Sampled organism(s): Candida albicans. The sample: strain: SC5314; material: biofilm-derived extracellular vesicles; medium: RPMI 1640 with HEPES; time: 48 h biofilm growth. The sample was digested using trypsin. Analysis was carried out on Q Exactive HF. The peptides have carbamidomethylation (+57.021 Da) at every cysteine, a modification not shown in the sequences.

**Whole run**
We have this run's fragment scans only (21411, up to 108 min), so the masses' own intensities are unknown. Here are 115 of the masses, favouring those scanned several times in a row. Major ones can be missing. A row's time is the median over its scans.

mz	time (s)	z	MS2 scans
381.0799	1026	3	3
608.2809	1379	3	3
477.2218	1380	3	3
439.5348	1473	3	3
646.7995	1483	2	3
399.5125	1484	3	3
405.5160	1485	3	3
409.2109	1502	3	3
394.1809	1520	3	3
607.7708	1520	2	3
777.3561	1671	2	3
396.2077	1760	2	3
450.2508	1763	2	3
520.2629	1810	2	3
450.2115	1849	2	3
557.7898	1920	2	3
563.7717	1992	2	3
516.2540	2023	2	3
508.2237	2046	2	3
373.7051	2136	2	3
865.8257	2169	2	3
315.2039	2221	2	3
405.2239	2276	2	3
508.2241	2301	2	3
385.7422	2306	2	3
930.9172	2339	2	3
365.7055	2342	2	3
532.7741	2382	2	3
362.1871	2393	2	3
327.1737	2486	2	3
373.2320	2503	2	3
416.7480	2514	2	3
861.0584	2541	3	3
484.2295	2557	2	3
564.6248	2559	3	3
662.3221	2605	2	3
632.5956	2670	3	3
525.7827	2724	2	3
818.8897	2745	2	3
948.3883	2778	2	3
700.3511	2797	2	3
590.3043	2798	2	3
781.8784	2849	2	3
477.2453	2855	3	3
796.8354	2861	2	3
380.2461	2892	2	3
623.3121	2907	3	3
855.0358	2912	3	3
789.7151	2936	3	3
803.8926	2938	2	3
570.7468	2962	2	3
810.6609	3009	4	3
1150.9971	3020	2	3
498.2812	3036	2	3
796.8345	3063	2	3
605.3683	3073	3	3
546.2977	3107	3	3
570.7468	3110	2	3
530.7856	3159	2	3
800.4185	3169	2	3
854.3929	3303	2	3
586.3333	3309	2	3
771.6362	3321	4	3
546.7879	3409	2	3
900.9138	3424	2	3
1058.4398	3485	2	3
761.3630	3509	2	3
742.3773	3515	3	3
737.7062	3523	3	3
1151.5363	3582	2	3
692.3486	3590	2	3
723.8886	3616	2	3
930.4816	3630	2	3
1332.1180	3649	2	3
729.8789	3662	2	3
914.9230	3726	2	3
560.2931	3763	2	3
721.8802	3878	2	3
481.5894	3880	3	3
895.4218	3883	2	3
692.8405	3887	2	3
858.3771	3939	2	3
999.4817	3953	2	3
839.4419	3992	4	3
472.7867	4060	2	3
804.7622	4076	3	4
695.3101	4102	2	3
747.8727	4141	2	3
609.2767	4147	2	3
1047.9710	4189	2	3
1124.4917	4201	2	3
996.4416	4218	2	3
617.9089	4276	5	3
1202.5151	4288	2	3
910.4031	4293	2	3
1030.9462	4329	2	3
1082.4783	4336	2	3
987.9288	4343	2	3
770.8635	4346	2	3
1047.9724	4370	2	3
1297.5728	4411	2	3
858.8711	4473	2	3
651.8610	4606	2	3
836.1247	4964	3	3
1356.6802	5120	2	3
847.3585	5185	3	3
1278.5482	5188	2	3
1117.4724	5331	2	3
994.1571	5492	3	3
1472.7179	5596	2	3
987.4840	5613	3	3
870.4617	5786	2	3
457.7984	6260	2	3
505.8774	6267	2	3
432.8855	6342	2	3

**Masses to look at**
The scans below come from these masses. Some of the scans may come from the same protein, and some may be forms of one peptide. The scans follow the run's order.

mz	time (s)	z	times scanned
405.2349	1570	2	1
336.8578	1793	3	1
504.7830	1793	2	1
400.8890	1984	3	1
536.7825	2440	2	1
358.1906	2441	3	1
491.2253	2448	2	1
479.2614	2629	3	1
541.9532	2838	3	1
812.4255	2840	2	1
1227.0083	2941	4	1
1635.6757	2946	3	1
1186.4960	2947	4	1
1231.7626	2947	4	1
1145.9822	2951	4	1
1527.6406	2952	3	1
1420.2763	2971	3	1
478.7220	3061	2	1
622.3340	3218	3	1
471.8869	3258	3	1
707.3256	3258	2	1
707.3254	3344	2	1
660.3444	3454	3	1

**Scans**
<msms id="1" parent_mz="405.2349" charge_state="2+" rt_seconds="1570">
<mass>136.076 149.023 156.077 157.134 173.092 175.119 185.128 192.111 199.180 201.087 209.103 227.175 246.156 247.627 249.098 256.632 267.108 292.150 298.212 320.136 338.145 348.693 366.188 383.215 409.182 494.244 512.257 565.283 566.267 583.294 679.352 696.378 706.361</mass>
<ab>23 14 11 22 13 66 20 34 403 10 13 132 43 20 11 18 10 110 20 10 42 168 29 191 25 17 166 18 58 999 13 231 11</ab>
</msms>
Peak labels: int(LA-CO) = 157.13; int(AE-CO) = 173.09; y1 = 175.12; int(LA) = 185.13; a2 = 199.18; int(AE) = 201.09; int(HA) = 209.10; b2 = 227.18; y2 = 246.16; y4-H2O^2+ = 247.63; int(EH-H2O) = 249.10; y4^2+ = 256.63; int(EH) = 267.11; y5^2+ = 292.15; b3 = 298.21; int(AEH-H2O) = 320.14; int(AEH) = 338.15; y6^2+ = 348.69; y3-NH3 = 366.19; y3 = 383.22; int(AEHA) = 409.18; y4-H2O = 494.24; y4 = 512.26; y5-H2O = 565.28; y5-NH3 = 566.27; y5 = 583.29; y6-NH3 = 679.35; y6 = 696.38
Proposed peptide: LLAEHAR
Certainty: 0.99
Other contenders: nothing close
From: pH-regulated antigen PRA1 (PRA1, P87020)

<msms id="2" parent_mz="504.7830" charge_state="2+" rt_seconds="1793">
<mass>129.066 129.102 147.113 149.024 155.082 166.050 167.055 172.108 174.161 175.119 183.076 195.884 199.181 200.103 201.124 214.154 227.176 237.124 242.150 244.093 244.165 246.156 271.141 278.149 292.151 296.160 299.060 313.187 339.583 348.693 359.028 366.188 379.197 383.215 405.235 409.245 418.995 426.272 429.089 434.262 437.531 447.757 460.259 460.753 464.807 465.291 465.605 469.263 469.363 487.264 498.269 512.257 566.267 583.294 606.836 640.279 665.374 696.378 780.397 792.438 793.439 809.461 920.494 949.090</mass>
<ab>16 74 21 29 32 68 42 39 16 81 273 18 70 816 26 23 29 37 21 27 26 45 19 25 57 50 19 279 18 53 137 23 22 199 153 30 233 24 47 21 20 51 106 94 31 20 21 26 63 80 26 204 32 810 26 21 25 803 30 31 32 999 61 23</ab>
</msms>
Against scan 1, this peptide measures about 199.10 Da heavier. Shared peaks include that scan's y1, y2, y3, y4, y5, y5^2+, y6 and y6^2+. Shifted by that mass: that scan's b2 to 426.27 (b4 here).
Peak labels: a2 = 172.11; y1 = 175.12; b2-NH3 = 183.08; int(LL-CO) = 199.18; b2 = 200.10; int(QL-CO) = 214.15; int(LL) = 227.18; int(QL) = 242.15; y2 = 246.16; y5^2+ = 292.15; b3-NH3 = 296.16; b3 = 313.19; y6^2+ = 348.69; y3-NH3 = 366.19; y3 = 383.22; y7^2+ = 405.24; b4-NH3 = 409.25; b4 = 426.27; y8-H2O^2+ = 460.26; y8-NH3^2+ = 460.75; y8^2+ = 469.26; y4 = 512.26; y5-NH3 = 566.27; y5 = 583.29; y6 = 696.38; y7-NH3 = 792.44; y7 = 809.46; y8-NH3 = 920.49
Proposed peptide: AQLLAEHAR
Certainty: 0.99
Other contenders: nothing close
From: pH-regulated antigen PRA1 (PRA1, P87020)

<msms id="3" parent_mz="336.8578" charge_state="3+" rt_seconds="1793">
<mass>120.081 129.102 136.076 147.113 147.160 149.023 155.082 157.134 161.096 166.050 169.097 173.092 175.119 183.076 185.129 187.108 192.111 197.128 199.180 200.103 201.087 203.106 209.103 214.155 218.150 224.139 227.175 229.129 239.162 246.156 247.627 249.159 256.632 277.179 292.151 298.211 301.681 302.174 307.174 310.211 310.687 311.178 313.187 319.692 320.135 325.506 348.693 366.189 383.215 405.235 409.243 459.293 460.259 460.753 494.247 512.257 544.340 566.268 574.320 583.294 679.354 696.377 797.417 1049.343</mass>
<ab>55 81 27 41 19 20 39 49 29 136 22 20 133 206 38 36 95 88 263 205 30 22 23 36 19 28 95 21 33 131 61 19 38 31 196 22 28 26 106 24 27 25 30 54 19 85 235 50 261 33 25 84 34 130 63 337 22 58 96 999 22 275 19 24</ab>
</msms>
Same neutral mass as scan 2, in a different charge state and at about the same time. The peaks in common include that scan's y2, y3, y4, y5, y5^2+, y6, y6^2+ and y7^2+.
Peak labels: int(LA-CO) = 157.13; int(AE-CO) = 173.09; y1 = 175.12; b2-NH3 = 183.08; int(LA) = 185.13; y3^2+ = 192.11; int(LL-CO) = 199.18; b2 = 200.10; int(AE) = 201.09; int(HA) = 209.10; int(LL) = 227.18; y2-NH3 = 229.13; y2 = 246.16; y4-H2O^2+ = 247.63; y4^2+ = 256.63; y5^2+ = 292.15; int(LLA) = 298.21; b3 = 313.19; y6^2+ = 348.69; y3-NH3 = 366.19; y3 = 383.22; y7^2+ = 405.24; b4-NH3 = 409.24; y8-H2O^2+ = 460.26; y8-NH3^2+ = 460.75; y4-H2O = 494.25; y4 = 512.26; y5-NH3 = 566.27; y5 = 583.29; y6-NH3 = 679.35; y6 = 696.38
Proposed peptide: AQLLAEHAR
Certainty: 0.99
Other contenders: nothing close
From: pH-regulated antigen PRA1 (PRA1, P87020)

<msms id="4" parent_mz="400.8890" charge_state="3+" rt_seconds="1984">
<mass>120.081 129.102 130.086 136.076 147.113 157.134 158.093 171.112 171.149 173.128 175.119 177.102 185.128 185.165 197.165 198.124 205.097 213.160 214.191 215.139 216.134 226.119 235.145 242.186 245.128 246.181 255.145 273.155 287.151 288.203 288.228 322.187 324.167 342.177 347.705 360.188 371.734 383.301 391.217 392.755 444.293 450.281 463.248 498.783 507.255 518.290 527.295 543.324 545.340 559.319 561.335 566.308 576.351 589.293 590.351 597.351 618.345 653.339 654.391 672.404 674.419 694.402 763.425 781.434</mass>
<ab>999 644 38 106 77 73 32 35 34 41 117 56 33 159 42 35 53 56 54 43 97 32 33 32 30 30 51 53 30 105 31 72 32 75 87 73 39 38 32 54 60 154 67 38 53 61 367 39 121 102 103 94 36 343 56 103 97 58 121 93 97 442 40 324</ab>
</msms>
Peak labels: imm F = 120.08; y1-H2O = 129.10; y1-NH3 = 130.09; y1 = 147.11; a2 = 177.10; int(SK-H2O) = 198.12; b2 = 205.10; int(SK) = 216.13; b5-H2O^2+ = 245.13; int(GSK-H2O) = 255.15; int(GSK) = 273.16; y5^2+ = 347.71; int(GSKS) = 360.19; y6^2+ = 391.22; y3 = 450.28; y8^2+ = 498.78; b5 = 507.26; y9-H2O^2+ = 518.29; y9^2+ = 527.30; y4 = 597.35; y5 = 694.40; y6-H2O = 763.43; y6 = 781.43
Proposed peptide: FGSKSPFFRK
Certainty: 0.99
Other contenders: nothing close
From: pH-regulated antigen PRA1 (PRA1, P87020)

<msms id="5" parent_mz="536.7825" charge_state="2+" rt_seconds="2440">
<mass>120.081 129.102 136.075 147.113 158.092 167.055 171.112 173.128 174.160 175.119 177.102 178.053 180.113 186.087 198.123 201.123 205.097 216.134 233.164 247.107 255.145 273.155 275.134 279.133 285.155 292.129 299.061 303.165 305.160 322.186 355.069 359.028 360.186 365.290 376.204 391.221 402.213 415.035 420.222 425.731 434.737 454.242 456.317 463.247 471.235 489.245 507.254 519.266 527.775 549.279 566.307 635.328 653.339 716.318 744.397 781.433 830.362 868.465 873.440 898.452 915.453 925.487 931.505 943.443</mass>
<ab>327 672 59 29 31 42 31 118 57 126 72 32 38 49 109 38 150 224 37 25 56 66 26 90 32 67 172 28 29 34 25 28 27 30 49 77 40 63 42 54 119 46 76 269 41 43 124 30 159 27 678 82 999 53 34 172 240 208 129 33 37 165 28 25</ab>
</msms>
Against scan 4, this peptide measures about 128.09 Da lighter. Recurring here: scan 4's b2 and b5. Shifted by that mass, divided by the ion's charge: that scan's y3 to 322.19 (y2 here), y5 to 566.31 (y4 here), y6 to 653.34 (y5 here), y8^2+ to 434.74 (y7^2+ here), y9^2+ to 463.25 (y8^2+ here).
Peak labels: imm F = 120.08; y1-NH3 = 158.09; y1 = 175.12; a2 = 177.10; int(SK-H2O) = 198.12; b2 = 205.10; int(SK) = 216.13; int(GSK-H2O) = 255.15; int(GSK) = 273.16; int(SKS-H2O) = 285.16; b3 = 292.13; int(SKS) = 303.17; y2-NH3 = 305.16; y2 = 322.19; int(GSKS) = 360.19; y6^2+ = 391.22; b4-H2O = 402.21; b4 = 420.22; y7-H2O^2+ = 425.73; y7^2+ = 434.74; y8-H2O^2+ = 454.24; y8^2+ = 463.25; b5-H2O = 489.25; b5 = 507.25; precursor-H2O^2+ = 527.78; y4-NH3 = 549.28; y4 = 566.31; y5-H2O = 635.33; y5 = 653.34; y6 = 781.43; y7 = 868.47; y8 = 925.49
Proposed peptide: FGSKSPFFR
Certainty: 0.99
Other contenders: nothing close
From: pH-regulated antigen PRA1 (PRA1, P87020)

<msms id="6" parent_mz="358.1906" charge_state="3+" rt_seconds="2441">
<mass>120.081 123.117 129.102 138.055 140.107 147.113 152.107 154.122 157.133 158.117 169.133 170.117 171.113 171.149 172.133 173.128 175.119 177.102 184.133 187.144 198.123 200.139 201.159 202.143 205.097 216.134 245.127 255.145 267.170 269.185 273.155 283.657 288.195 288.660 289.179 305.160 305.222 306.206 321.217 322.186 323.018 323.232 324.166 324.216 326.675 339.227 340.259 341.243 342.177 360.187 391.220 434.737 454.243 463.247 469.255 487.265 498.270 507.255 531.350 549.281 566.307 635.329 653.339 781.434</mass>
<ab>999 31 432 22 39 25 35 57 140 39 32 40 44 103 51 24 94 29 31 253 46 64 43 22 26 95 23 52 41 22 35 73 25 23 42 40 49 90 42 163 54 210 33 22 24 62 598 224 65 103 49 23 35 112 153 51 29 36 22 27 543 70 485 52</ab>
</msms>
Same neutral mass as scan 5, at another charge and at about the same time. Recurring here: that scan's y1, y2, y4, y5, y6, y6^2+, y7^2+ and y8^2+.
Peak labels: imm F = 120.08; y1 = 175.12; a2 = 177.10; int(SK-H2O) = 198.12; b2 = 205.10; int(SK) = 216.13; b5-H2O^2+ = 245.13; int(GSK-H2O) = 255.15; int(GSK) = 273.16; y4^2+ = 283.66; y2-NH3 = 305.16; y2 = 322.19; int(GSKS) = 360.19; y6^2+ = 391.22; y7^2+ = 434.74; y8-H2O^2+ = 454.24; y8^2+ = 463.25; y3 = 469.26; b5 = 507.26; y4-NH3 = 549.28; y4 = 566.31; y5-H2O = 635.33; y5 = 653.34; y6 = 781.43
Proposed peptide: FGSKSPFFR
Certainty: 0.99
Other contenders: nothing close
From: pH-regulated antigen PRA1 (PRA1, P87020)

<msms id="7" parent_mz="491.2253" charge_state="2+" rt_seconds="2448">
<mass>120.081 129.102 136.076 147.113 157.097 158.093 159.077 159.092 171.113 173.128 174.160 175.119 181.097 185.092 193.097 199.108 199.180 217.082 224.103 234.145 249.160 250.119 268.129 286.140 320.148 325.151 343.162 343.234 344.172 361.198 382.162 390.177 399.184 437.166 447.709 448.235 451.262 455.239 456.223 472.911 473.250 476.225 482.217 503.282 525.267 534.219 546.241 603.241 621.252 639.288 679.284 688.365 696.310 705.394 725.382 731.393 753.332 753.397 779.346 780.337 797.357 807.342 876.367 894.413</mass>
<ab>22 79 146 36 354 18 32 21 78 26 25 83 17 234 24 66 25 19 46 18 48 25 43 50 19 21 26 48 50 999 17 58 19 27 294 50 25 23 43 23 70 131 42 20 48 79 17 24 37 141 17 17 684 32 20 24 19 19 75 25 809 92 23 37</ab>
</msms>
Peak labels: imm Y = 136.08; a2 = 157.10; y1-NH3 = 158.09; int(TG) = 159.08; imm W = 159.09; int(PT-CO) = 171.11; y1 = 175.12; int(PT-H2O) = 181.10; b2 = 185.09; int(PT) = 199.11; b3-H2O = 268.13; b3 = 286.14; y4^2+ = 320.15; b4-H2O = 325.15; b4 = 343.16; y2-NH3 = 344.17; y2 = 361.20; y6-H2O^2+ = 390.18; y6^2+ = 399.18; int(TGYD) = 437.17; y7^2+ = 447.71; y3 = 476.23; precursor-H2O^2+ = 482.22; int(PTGYD) = 534.22; b6-H2O = 603.24; b6 = 621.25; y4 = 639.29; y5-NH3 = 679.28; y5 = 696.31; y6-H2O = 779.35; y6-NH3 = 780.34; y6 = 797.36; y7 = 894.41
Proposed peptide: SPTGYDWR
Certainty: 0.99
Other contenders: nothing close
From: pH-regulated antigen PRA1 (PRA1, P87020)

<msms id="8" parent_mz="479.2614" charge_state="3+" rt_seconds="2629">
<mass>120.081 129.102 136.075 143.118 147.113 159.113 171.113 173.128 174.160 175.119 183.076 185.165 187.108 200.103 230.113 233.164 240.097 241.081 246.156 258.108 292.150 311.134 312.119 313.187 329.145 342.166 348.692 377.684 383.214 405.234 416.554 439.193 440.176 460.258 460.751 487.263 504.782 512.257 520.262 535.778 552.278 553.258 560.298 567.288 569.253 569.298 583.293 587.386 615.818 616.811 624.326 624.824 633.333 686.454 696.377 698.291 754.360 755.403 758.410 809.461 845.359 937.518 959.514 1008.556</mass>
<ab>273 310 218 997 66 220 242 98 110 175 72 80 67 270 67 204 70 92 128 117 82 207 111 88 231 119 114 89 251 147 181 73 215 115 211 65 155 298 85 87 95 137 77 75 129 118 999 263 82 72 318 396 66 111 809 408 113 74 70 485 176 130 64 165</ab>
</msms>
Relative to scan 3, this peptide measures about 427.21 Da heavier. Recurring here: scan 3's y2, y3, y4, y5, y5^2+, y6, y6^2+ and y7^2+.
Peak labels: a2 = 143.12; b2 = 171.11; y1 = 175.12; int(AQ) = 200.10; int(QE-CO) = 230.11; int(QE-H2O) = 240.10; y2 = 246.16; int(QE) = 258.11; y5^2+ = 292.15; int(QEA-H2O) = 311.13; int(AQL) = 313.19; int(QEA) = 329.15; y6^2+ = 348.69; y3 = 383.21; y7^2+ = 405.23; y8-H2O^2+ = 460.26; y8-NH3^2+ = 460.75; y9^2+ = 504.78; y4 = 512.26; y10-H2O^2+ = 560.30; y10^2+ = 569.30; y5 = 583.29; y11-H2O^2+ = 624.33; y11-NH3^2+ = 624.82; y11^2+ = 633.33; y6 = 696.38; y7 = 809.46; y8 = 937.52; y9 = 1008.56
Proposed peptide: GLQEAQLLAEHAR
Certainty: 0.99
Other contenders: nothing close
From: pH-regulated antigen PRA1 (PRA1, P87020)

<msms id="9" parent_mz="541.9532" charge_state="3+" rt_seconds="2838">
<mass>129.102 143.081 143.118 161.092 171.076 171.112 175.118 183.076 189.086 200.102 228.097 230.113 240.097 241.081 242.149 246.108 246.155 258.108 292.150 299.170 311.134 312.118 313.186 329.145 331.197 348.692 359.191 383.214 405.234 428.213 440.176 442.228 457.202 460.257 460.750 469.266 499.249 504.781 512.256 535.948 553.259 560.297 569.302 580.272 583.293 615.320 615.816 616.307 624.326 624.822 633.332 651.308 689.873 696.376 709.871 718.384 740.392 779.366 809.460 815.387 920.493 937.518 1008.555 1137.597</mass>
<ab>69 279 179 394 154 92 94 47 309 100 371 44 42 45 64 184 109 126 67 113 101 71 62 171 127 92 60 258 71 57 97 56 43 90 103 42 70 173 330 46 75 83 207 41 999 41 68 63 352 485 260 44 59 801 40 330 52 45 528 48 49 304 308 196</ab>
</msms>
Relative to scan 8, this peptide measures about 188.08 Da heavier. Recurring here: that scan's y6^2+, y7, y7^2+, y8, y9, y9^2+, y10^2+ and y11^2+. Moved by the same mass: scan 8's b2 to 359.19 (b4 here).
Peak labels: int(GL-CO) = 143.12; a2 = 161.09; b2-H2O = 171.08; int(GL) = 171.11; y1 = 175.12; b2 = 189.09; int(AQ) = 200.10; b3-H2O = 228.10; int(QE-CO) = 230.11; int(QE-H2O) = 240.10; int(LQ) = 242.15; b3 = 246.11; y2 = 246.16; int(QE) = 258.11; y5^2+ = 292.15; int(GLQ) = 299.17; int(QEA-H2O) = 311.13; int(AQL) = 313.19; int(QEA) = 329.15; a4 = 331.20; y6^2+ = 348.69; b4 = 359.19; y3 = 383.21; y7^2+ = 405.23; int(GLQE) = 428.21; int(LQEA) = 442.23; int(QEAQ) = 457.20; y8-H2O^2+ = 460.26; y8-NH3^2+ = 460.75; y8^2+ = 469.27; y9^2+ = 504.78; y4 = 512.26; precursor-H2O^3+ = 535.95; y10-H2O^2+ = 560.30; y10^2+ = 569.30; y5 = 583.29; y11-H2O^2+ = 624.33; y11-NH3^2+ = 624.82; y11^2+ = 633.33; y12^2+ = 689.87; y6 = 696.38; y13-NH3^2+ = 709.87; y13^2+ = 718.38; y7 = 809.46; b8 = 815.39; y8-NH3 = 920.49; y8 = 937.52; y9 = 1008.56; y10 = 1137.60
Proposed peptide: STGLQEAQLLAEHAR
Certainty: 0.99
Other contenders: nothing close
From: pH-regulated antigen PRA1 (PRA1, P87020)

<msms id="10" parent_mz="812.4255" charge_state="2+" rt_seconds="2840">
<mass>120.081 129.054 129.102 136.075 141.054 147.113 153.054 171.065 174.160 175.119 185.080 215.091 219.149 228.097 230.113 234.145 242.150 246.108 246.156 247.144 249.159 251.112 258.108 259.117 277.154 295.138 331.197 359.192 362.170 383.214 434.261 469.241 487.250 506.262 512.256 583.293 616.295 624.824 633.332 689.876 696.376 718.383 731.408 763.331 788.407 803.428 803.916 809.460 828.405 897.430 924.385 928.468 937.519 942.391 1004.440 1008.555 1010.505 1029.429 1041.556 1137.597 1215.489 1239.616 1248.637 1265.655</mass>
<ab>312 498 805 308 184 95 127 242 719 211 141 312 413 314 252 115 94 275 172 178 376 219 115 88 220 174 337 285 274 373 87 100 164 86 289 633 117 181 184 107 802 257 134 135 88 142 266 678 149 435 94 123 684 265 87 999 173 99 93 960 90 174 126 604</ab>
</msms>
The same neutral mass as scan 9, at another charge and at about the same time. The peaks in common include scan 9's y6, y7, y8, y9, y10, y11^2+, y12^2+ and y13^2+.
Peak labels: y1 = 175.12; b3-H2O = 228.10; int(QE-CO) = 230.11; int(LQ) = 242.15; b3 = 246.11; y2 = 246.16; int(QE) = 258.11; a4 = 331.20; b4 = 359.19; y3 = 383.21; b5-H2O = 469.24; b5 = 487.25; y4 = 512.26; y5 = 583.29; b6 = 616.30; y11-NH3^2+ = 624.82; y11^2+ = 633.33; y12^2+ = 689.88; y6 = 696.38; y13^2+ = 718.38; precursor-NH3^2+ = 803.92; y7 = 809.46; b9 = 928.47; y8 = 937.52; y9 = 1008.56; b10 = 1041.56; y10 = 1137.60; y11-NH3 = 1248.64; y11 = 1265.66
Proposed peptide: STGLQEAQLLAEHAR
Certainty: 0.99
Other contenders: nothing close
From: pH-regulated antigen PRA1 (PRA1, P87020)

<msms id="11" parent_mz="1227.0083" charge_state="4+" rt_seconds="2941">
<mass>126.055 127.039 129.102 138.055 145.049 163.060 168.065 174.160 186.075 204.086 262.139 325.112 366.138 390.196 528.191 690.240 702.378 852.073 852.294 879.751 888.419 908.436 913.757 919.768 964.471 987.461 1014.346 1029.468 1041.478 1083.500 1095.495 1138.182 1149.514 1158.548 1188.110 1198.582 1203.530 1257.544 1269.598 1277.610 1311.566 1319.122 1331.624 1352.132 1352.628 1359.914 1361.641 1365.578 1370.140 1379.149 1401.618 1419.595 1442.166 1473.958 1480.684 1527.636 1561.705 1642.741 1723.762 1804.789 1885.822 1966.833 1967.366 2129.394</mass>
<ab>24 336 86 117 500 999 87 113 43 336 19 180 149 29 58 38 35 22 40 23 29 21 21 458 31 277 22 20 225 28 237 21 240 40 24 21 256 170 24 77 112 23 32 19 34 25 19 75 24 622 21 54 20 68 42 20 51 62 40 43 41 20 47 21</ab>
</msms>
Peak labels: y1-H2O = 129.10; HexNAc fragment = 138.06; HexNAc-2H2O = 168.07; HexNAc-H2O = 186.08; HexNAc = 204.09; y2 = 262.14; HexHexNAc = 366.14; y4 = 390.20; Hex2HexNAc = 528.19; y7 = 702.38; Y0^3+ = 852.07; y18^2+ = 908.44; Y1^3+ = 919.77; y9 = 964.47; Y2^3+ = 987.46; Y3^3+ = 1041.48; Y4^3+ = 1095.50; Y5^3+ = 1149.51; y11 = 1158.55; Y0^2+ = 1277.61; Y1^2+ = 1379.15; Y2^2+ = 1480.68; Y3^2+ = 1561.71; Y4^2+ = 1642.74; Y5^2+ = 1723.76
Proposed peptide: KYFGN[Glycan:HexNAc2Hex12]ETASAEVVGHFDNVVGADK
Certainty: 0.90
Other contenders: nothing close
From: pH-regulated antigen PRA1 (PRA1, P87020)

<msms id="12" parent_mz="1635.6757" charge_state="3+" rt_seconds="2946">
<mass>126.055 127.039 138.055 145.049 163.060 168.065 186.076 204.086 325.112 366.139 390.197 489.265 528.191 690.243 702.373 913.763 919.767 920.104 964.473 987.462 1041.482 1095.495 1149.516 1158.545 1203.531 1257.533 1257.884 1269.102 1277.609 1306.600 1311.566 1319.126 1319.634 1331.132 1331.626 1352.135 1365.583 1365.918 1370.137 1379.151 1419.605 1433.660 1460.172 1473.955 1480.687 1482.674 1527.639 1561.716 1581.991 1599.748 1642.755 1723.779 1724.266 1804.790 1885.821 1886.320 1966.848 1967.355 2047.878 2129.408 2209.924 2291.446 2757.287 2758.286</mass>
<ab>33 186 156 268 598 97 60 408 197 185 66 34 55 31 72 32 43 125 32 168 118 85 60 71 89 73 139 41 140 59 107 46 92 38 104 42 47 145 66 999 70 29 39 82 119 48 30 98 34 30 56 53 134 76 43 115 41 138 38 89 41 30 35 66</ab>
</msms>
Peak labels: HexNAc fragment = 138.06; HexNAc-2H2O = 168.07; HexNAc-H2O = 186.08; HexNAc = 204.09; HexHexNAc = 366.14; y4 = 390.20; y5 = 489.27; Hex2HexNAc = 528.19; y7 = 702.37; Y1^3+ = 919.77; Y1^3+ 13C = 920.10; y9 = 964.47; Y2^3+ = 987.46; Y3^3+ = 1041.48; Y4^3+ = 1095.50; Y5^3+ = 1149.52; y11 = 1158.55; Y0^2+ = 1277.61; Y1^2+ = 1379.15; Y2^2+ = 1480.69; Y3^2+ = 1561.72; Y4^2+ = 1642.76; Y5^2+ = 1723.78; Y5^2+ 13C = 1724.27; Y1 = 2757.29; Y1 13C = 2758.29
Proposed peptide: KYFGN[Glycan:HexNAc2Hex12]ETASAEVVGHFDNVVGADK
Certainty: 0.90
Other contenders: nothing close
From: pH-regulated antigen PRA1 (PRA1, P87020)

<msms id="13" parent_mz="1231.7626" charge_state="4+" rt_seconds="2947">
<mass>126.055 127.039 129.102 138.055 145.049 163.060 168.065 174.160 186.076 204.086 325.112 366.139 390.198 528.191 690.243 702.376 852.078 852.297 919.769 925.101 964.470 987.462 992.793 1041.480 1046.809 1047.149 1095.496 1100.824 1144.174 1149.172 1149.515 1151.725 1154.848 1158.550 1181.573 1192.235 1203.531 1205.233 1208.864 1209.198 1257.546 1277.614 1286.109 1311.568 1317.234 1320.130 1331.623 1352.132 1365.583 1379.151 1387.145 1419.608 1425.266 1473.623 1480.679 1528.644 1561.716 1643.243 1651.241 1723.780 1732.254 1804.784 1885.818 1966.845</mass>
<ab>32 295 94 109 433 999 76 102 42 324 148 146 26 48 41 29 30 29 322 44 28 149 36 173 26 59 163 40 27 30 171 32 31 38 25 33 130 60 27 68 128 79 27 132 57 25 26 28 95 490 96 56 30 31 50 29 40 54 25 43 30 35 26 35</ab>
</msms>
Peak labels: nothing assigned
Proposed peptide: no peptide assigned

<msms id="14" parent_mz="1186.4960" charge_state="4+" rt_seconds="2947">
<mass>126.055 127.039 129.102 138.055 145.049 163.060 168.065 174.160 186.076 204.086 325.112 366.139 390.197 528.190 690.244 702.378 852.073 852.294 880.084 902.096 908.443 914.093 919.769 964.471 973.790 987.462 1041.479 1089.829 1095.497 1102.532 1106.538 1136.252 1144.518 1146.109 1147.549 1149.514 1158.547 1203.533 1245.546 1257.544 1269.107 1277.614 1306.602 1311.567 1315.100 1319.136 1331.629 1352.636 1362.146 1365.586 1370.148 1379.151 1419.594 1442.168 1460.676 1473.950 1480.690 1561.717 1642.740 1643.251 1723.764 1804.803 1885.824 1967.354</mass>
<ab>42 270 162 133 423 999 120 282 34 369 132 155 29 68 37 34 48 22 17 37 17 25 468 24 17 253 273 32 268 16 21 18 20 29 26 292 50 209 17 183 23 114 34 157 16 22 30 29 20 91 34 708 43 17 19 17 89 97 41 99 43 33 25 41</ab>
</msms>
Peak labels: y1-H2O = 129.10; HexNAc fragment = 138.06; HexNAc-2H2O = 168.07; HexNAc-H2O = 186.08; HexNAc = 204.09; HexHexNAc = 366.14; y4 = 390.20; Hex2HexNAc = 528.19; y7 = 702.38; Y0^3+ = 852.07; y18^2+ = 908.44; Y1^3+ = 919.77; y9 = 964.47; Y2^3+ = 987.46; Y3^3+ = 1041.48; Y4^3+ = 1095.50; b21-H2O^2+ = 1102.53; Y5^3+ = 1149.51; y11 = 1158.55; Y0^2+ = 1277.61; Y1^2+ = 1379.15; Y2^2+ = 1480.69; Y3^2+ = 1561.72; Y4^2+ = 1642.74; Y4^2+ 13C = 1643.25; Y5^2+ = 1723.76
Proposed peptide: KYFGN[Glycan:HexNAc2Hex11]ETASAEVVGHFDNVVGADK
Certainty: 0.90
Other contenders: nothing close
From: pH-regulated antigen PRA1 (PRA1, P87020)

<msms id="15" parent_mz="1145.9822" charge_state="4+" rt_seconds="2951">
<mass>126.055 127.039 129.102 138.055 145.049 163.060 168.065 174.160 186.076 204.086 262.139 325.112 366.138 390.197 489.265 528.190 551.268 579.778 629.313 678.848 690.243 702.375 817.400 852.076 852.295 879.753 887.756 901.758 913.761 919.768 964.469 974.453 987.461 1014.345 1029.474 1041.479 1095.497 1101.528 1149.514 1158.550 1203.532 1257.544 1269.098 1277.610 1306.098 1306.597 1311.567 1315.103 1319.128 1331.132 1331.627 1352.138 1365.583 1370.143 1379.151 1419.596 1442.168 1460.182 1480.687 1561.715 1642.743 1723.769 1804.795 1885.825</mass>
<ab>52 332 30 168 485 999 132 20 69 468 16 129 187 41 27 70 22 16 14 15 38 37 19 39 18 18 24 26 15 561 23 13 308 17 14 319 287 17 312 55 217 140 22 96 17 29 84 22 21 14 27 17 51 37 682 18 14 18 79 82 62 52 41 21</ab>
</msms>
Peak labels: y1-H2O = 129.10; HexNAc fragment = 138.06; HexNAc-2H2O = 168.07; HexNAc-H2O = 186.08; HexNAc = 204.09; y2 = 262.14; HexHexNAc = 366.14; y4 = 390.20; y5 = 489.27; Hex2HexNAc = 528.19; y10^2+ = 551.27; y11^2+ = 579.78; y12^2+ = 629.31; y13^2+ = 678.85; y7 = 702.38; y8 = 817.40; Y0^3+ = 852.08; Y1^3+ = 919.77; y9 = 964.47; Y2^3+ = 987.46; Y3^3+ = 1041.48; Y4^3+ = 1095.50; y10 = 1101.53; Y5^3+ = 1149.51; y11 = 1158.55; Y0^2+ = 1277.61; Y1^2+ = 1379.15; Y2^2+ = 1480.69; Y3^2+ = 1561.72; Y4^2+ = 1642.74; Y5^2+ = 1723.77
Proposed peptide: KYFGN[Glycan:HexNAc2Hex10]ETASAEVVGHFDNVVGADK
Certainty: 0.90
Other contenders: nothing close
From: pH-regulated antigen PRA1 (PRA1, P87020)

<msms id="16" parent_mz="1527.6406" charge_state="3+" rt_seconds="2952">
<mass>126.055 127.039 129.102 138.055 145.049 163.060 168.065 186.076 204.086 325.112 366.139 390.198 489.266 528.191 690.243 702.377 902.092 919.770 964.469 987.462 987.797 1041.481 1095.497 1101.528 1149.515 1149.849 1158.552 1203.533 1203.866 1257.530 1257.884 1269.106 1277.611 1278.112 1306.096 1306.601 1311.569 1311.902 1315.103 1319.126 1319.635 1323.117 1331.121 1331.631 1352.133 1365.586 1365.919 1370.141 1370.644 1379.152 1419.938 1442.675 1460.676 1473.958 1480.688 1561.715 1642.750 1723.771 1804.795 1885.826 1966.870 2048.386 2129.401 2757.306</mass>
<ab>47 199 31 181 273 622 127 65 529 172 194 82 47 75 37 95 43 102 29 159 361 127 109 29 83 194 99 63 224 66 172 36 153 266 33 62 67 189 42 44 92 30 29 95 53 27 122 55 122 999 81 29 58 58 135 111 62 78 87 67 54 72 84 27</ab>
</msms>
Peak labels: y1-H2O = 129.10; HexNAc fragment = 138.06; HexNAc-2H2O = 168.07; HexNAc-H2O = 186.08; HexNAc = 204.09; HexHexNAc = 366.14; y4 = 390.20; y5 = 489.27; Hex2HexNAc = 528.19; y7 = 702.38; Y1^3+ = 919.77; y9 = 964.47; Y2^3+ = 987.46; Y2^3+ 13C = 987.80; Y3^3+ = 1041.48; Y4^3+ = 1095.50; y10 = 1101.53; Y5^3+ = 1149.52; Y5^3+ 13C = 1149.85; y11 = 1158.55; Y0^2+ = 1277.61; Y0^2+ 13C = 1278.11; Y1^2+ = 1379.15; Y2^2+ = 1480.69; Y3^2+ = 1561.72; Y4^2+ = 1642.75; Y5^2+ = 1723.77; b18 = 1966.87; Y1 = 2757.31
Proposed peptide: KYFGN[Glycan:HexNAc2Hex10]ETASAEVVGHFDNVVGADK
Certainty: 0.90
Other contenders: nothing close
From: pH-regulated antigen PRA1 (PRA1, P87020)

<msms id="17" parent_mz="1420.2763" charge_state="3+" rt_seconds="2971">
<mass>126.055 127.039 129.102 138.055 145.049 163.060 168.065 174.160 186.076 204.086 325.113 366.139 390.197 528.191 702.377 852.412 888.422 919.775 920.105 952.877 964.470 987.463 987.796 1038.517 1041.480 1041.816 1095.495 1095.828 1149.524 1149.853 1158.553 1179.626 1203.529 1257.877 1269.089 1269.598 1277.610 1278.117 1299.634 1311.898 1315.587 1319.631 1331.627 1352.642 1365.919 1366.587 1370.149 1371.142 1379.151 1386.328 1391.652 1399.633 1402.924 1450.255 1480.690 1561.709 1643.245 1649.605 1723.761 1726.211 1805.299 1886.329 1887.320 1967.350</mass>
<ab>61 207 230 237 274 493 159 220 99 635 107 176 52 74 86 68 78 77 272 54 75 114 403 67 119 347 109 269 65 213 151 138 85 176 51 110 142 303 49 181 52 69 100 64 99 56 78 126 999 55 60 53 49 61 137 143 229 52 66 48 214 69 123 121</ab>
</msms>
Peak labels: nothing assigned
Proposed peptide: unassigned

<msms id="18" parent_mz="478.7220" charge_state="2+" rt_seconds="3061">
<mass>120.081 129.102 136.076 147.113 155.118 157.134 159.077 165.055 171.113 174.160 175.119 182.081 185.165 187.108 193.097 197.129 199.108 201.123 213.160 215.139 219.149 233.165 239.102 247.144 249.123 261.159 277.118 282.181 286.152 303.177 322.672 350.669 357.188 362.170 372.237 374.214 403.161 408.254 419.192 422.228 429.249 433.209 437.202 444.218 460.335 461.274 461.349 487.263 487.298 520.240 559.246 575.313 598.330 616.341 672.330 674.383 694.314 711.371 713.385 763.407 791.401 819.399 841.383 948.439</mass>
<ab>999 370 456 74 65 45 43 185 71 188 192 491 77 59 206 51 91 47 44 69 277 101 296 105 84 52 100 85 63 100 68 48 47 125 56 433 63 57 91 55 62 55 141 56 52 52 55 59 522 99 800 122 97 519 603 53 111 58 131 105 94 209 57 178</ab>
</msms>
Peak labels: imm F = 120.08; imm Y = 136.08; y1 = 182.08; a2 = 219.15; y2 = 239.10; b2 = 247.14; b3 = 362.17; y4-H2O = 419.19; b4 = 433.21; y4 = 437.20; b5 = 520.24
Proposed peptide: FVDASPTGY
Certainty: 0.99
Other contenders: nothing close
From: pH-regulated antigen PRA1 (PRA1, P87020)

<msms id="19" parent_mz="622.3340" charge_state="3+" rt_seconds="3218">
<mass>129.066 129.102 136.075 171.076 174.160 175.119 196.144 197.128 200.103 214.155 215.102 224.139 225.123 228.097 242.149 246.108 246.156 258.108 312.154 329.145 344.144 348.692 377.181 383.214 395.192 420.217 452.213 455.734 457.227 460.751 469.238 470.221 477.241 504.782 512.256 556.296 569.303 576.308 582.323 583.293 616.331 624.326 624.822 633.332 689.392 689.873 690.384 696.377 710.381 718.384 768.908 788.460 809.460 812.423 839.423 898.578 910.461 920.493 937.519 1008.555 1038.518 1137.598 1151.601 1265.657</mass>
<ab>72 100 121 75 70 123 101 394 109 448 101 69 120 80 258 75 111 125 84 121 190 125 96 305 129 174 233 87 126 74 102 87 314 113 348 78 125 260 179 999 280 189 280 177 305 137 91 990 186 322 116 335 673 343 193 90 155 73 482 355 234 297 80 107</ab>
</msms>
Against scan 9, the neutral mass is about 241.14 Da heavier. The peaks in common include scan 9's y8, y9, y9^2+, y10, y10^2+, y11^2+, y12^2+ and y13^2+.
Peak labels: y1 = 175.12; int(AQ) = 200.10; a2 = 214.16; b2-H2O = 224.14; b2-NH3 = 225.12; int(STG-H2O) = 228.10; b2 = 242.15; int(STG) = 246.11; y2 = 246.16; int(QE) = 258.11; b3-NH3 = 312.15; int(QEA) = 329.15; y6^2+ = 348.69; y3 = 383.21; y8-NH3^2+ = 460.75; b5-H2O = 469.24; b5-NH3 = 470.22; y9^2+ = 504.78; y4 = 512.26; y10^2+ = 569.30; b6-H2O = 582.32; y5 = 583.29; precursor-H2O^3+ = 616.33; y11-H2O^2+ = 624.33; y11-NH3^2+ = 624.82; y11^2+ = 633.33; y12^2+ = 689.87; y6 = 696.38; b7-H2O = 710.38; y13^2+ = 718.38; y14^2+ = 768.91; y7 = 809.46; y15^2+ = 812.42; b8-H2O = 839.42; b9-H2O = 910.46; y8-NH3 = 920.49; y8 = 937.52; y9 = 1008.56; b10-H2O = 1038.52; y10 = 1137.60; b11-H2O = 1151.60; y11 = 1265.66
Proposed peptide: QLSTGLQEAQLLAEHAR
Certainty: 0.99
Other contenders: nothing close
From: pH-regulated antigen PRA1 (PRA1, P87020)

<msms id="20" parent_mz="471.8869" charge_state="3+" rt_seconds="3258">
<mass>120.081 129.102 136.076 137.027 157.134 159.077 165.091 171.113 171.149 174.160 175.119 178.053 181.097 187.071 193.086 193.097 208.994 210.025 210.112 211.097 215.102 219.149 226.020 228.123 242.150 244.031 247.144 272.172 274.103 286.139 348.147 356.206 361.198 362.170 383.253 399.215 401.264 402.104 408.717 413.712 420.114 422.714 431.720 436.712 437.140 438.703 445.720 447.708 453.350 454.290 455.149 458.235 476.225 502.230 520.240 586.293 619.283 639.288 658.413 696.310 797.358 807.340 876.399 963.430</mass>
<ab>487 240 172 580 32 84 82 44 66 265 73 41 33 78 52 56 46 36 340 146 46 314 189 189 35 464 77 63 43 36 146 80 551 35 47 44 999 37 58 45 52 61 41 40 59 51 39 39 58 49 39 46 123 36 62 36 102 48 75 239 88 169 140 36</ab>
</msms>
Against scan 7, this peptide measures about 432.20 Da heavier. The peaks in common include scan 7's y1, y2, y3, y4, y5, y6 and y7^2+.
Peak labels: imm F = 120.08; imm Y = 136.08; y1 = 175.12; a2 = 219.15; b2 = 247.14; int(DAS) = 274.10; int(VDA) = 286.14; y2 = 361.20; b3 = 362.17; y7-H2O^2+ = 438.70; y7^2+ = 447.71; y3 = 476.23; b5-H2O = 502.23; b5 = 520.24; y4 = 639.29; y5 = 696.31; y6 = 797.36; y7-H2O = 876.40; y8-H2O = 963.43
Proposed peptide: FVDASPTGYDWR
Certainty: 0.99
Other contenders: nothing close
From: pH-regulated antigen PRA1 (PRA1, P87020)

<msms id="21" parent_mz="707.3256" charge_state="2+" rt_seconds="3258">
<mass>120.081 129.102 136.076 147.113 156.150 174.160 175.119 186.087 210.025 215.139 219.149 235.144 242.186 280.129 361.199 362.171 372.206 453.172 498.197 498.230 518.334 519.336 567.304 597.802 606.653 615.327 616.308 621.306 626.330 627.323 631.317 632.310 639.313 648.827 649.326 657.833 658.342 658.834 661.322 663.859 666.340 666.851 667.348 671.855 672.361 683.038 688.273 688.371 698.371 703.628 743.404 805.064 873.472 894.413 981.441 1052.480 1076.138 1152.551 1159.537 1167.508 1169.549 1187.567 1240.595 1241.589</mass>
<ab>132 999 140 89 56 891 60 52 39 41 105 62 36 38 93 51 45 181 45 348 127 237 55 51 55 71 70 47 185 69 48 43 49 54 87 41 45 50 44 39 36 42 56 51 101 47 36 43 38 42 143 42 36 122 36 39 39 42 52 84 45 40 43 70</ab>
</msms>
The same neutral mass as scan 20, in a different charge state and at about the same time. The peaks in common include scan 20's b3, y1 and y2.
Peak labels: imm F = 120.08; imm Y = 136.08; y1 = 175.12; a2 = 219.15; y2 = 361.20; b3 = 362.17; y7 = 894.41; y8 = 981.44; y9 = 1052.48; y10 = 1167.51
Proposed peptide: FVDASPTGYDWR
Certainty: 0.90
Other contenders: nothing close
From: pH-regulated antigen PRA1 (PRA1, P87020)

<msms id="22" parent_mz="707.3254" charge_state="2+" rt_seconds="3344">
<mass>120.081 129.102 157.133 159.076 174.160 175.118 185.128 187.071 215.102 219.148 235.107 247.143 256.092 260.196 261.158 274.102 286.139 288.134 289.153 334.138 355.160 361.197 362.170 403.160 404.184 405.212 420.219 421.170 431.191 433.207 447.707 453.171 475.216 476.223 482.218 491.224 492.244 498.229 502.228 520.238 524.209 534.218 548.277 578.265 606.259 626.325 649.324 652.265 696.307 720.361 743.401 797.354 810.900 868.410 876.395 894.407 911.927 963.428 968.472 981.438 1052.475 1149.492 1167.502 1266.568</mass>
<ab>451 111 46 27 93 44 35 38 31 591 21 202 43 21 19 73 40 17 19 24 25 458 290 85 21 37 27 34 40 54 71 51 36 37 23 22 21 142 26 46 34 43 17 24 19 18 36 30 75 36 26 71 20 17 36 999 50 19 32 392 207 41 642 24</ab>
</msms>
Same precursor as scan 21. Recurring here: that scan's b3, y1, y2, y7, y8, y9 and y10.
Peak labels: imm F = 120.08; int(AS) = 159.08; y1 = 175.12; int(DA) = 187.07; int(VD) = 215.10; a2 = 219.15; b2 = 247.14; int(DAS-H2O) = 256.09; int(DAS) = 274.10; int(VDA) = 286.14; y2 = 361.20; b3 = 362.17; a4 = 405.21; b4 = 433.21; y7^2+ = 447.71; y3 = 476.22; y8-H2O^2+ = 482.22; y8^2+ = 491.22; a5 = 492.24; b5-H2O = 502.23; b5 = 520.24; int(PTGYD) = 534.22; y5 = 696.31; y6 = 797.35; y7-H2O = 876.40; y7 = 894.41; y8-H2O = 963.43; y8 = 981.44; y9 = 1052.48; y10-H2O = 1149.49; y10 = 1167.50; y11 = 1266.57
Proposed peptide: FVDASPTGYDWR
Certainty: 0.99
Other contenders: nothing close
From: pH-regulated antigen PRA1 (PRA1, P87020)

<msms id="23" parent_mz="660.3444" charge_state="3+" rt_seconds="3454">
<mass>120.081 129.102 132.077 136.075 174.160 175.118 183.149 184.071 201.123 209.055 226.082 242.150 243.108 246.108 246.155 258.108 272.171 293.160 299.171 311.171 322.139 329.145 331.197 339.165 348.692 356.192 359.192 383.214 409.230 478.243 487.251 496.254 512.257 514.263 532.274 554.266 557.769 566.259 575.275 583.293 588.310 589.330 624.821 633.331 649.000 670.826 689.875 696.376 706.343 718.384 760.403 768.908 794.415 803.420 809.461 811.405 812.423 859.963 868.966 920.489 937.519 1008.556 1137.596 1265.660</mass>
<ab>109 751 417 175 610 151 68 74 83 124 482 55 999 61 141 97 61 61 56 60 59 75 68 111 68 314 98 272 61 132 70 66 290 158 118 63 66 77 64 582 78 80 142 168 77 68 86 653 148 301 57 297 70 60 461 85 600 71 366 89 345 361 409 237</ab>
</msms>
Relative to scan 19, this peptide measures about 114.03 Da heavier. Shared peaks include that scan's y9, y10, y11, y11^2+, y12^2+, y13^2+, y14^2+ and y15^2+.
Peak labels: y1 = 175.12; int(LS) = 201.12; b2-NH3 = 226.08; int(QL) = 242.15; b2 = 243.11; int(STG) = 246.11; y2 = 246.16; int(QE) = 258.11; int(GLQ) = 299.17; int(QEA) = 329.15; b3-NH3 = 339.17; y6^2+ = 348.69; b3 = 356.19; int(LSTG) = 359.19; y3 = 383.21; y4 = 512.26; y5 = 583.29; y11-NH3^2+ = 624.82; y11^2+ = 633.33; y12^2+ = 689.88; y6 = 696.38; y13^2+ = 718.38; y14^2+ = 768.91; y15-H2O^2+ = 803.42; y7 = 809.46; y15^2+ = 812.42; y16-H2O^2+ = 859.96; y16^2+ = 868.97; y8-NH3 = 920.49; y8 = 937.52; y9 = 1008.56; y10 = 1137.60; y11 = 1265.66
Proposed peptide: NQLSTGLQEAQLLAEHAR
Certainty: 0.90
Other contenders: nothing close
From: pH-regulated antigen PRA1 (PRA1, P87020)

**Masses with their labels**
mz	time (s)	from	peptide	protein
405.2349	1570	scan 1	LLAEHAR	PRA1
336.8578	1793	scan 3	AQLLAEHAR	PRA1
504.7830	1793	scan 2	AQLLAEHAR	PRA1
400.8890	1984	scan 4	FGSKSPFFRK	PRA1
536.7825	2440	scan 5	FGSKSPFFR	PRA1
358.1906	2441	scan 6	FGSKSPFFR	PRA1
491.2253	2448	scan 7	SPTGYDWR	PRA1
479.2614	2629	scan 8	GLQEAQLLAEHAR	PRA1
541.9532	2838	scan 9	STGLQEAQLLAEHAR	PRA1
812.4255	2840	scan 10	STGLQEAQLLAEHAR	PRA1
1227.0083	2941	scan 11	KYFGN[Glycan:HexNAc2Hex12]ETASAEVVGHFDNVVGADK	PRA1
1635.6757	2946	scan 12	KYFGN[Glycan:HexNAc2Hex12]ETASAEVVGHFDNVVGADK	PRA1
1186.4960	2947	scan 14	KYFGN[Glycan:HexNAc2Hex11]ETASAEVVGHFDNVVGADK	PRA1
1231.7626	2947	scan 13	unknown	-
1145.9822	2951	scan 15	KYFGN[Glycan:HexNAc2Hex10]ETASAEVVGHFDNVVGADK	PRA1
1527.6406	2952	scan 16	KYFGN[Glycan:HexNAc2Hex10]ETASAEVVGHFDNVVGADK	PRA1
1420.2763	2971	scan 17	unknown	-
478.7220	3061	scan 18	FVDASPTGY	PRA1
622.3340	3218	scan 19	QLSTGLQEAQLLAEHAR	PRA1
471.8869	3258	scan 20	FVDASPTGYDWR	PRA1
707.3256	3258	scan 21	FVDASPTGYDWR	PRA1
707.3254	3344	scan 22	FVDASPTGYDWR	PRA1
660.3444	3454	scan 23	NQLSTGLQEAQLLAEHAR	PRA1

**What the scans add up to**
- Scans 1, 2, 3, 4, 5, 6, 7, 8, 9, 10, 11, 12, 14, 15, 16, 18, 19, 20, 21, 22 and 23: 12 peptides of pH-regulated antigen PRA1 (PRA1, P87020). These scans cover residues 23-34, 53-70 and 76-108 of its 299 residues.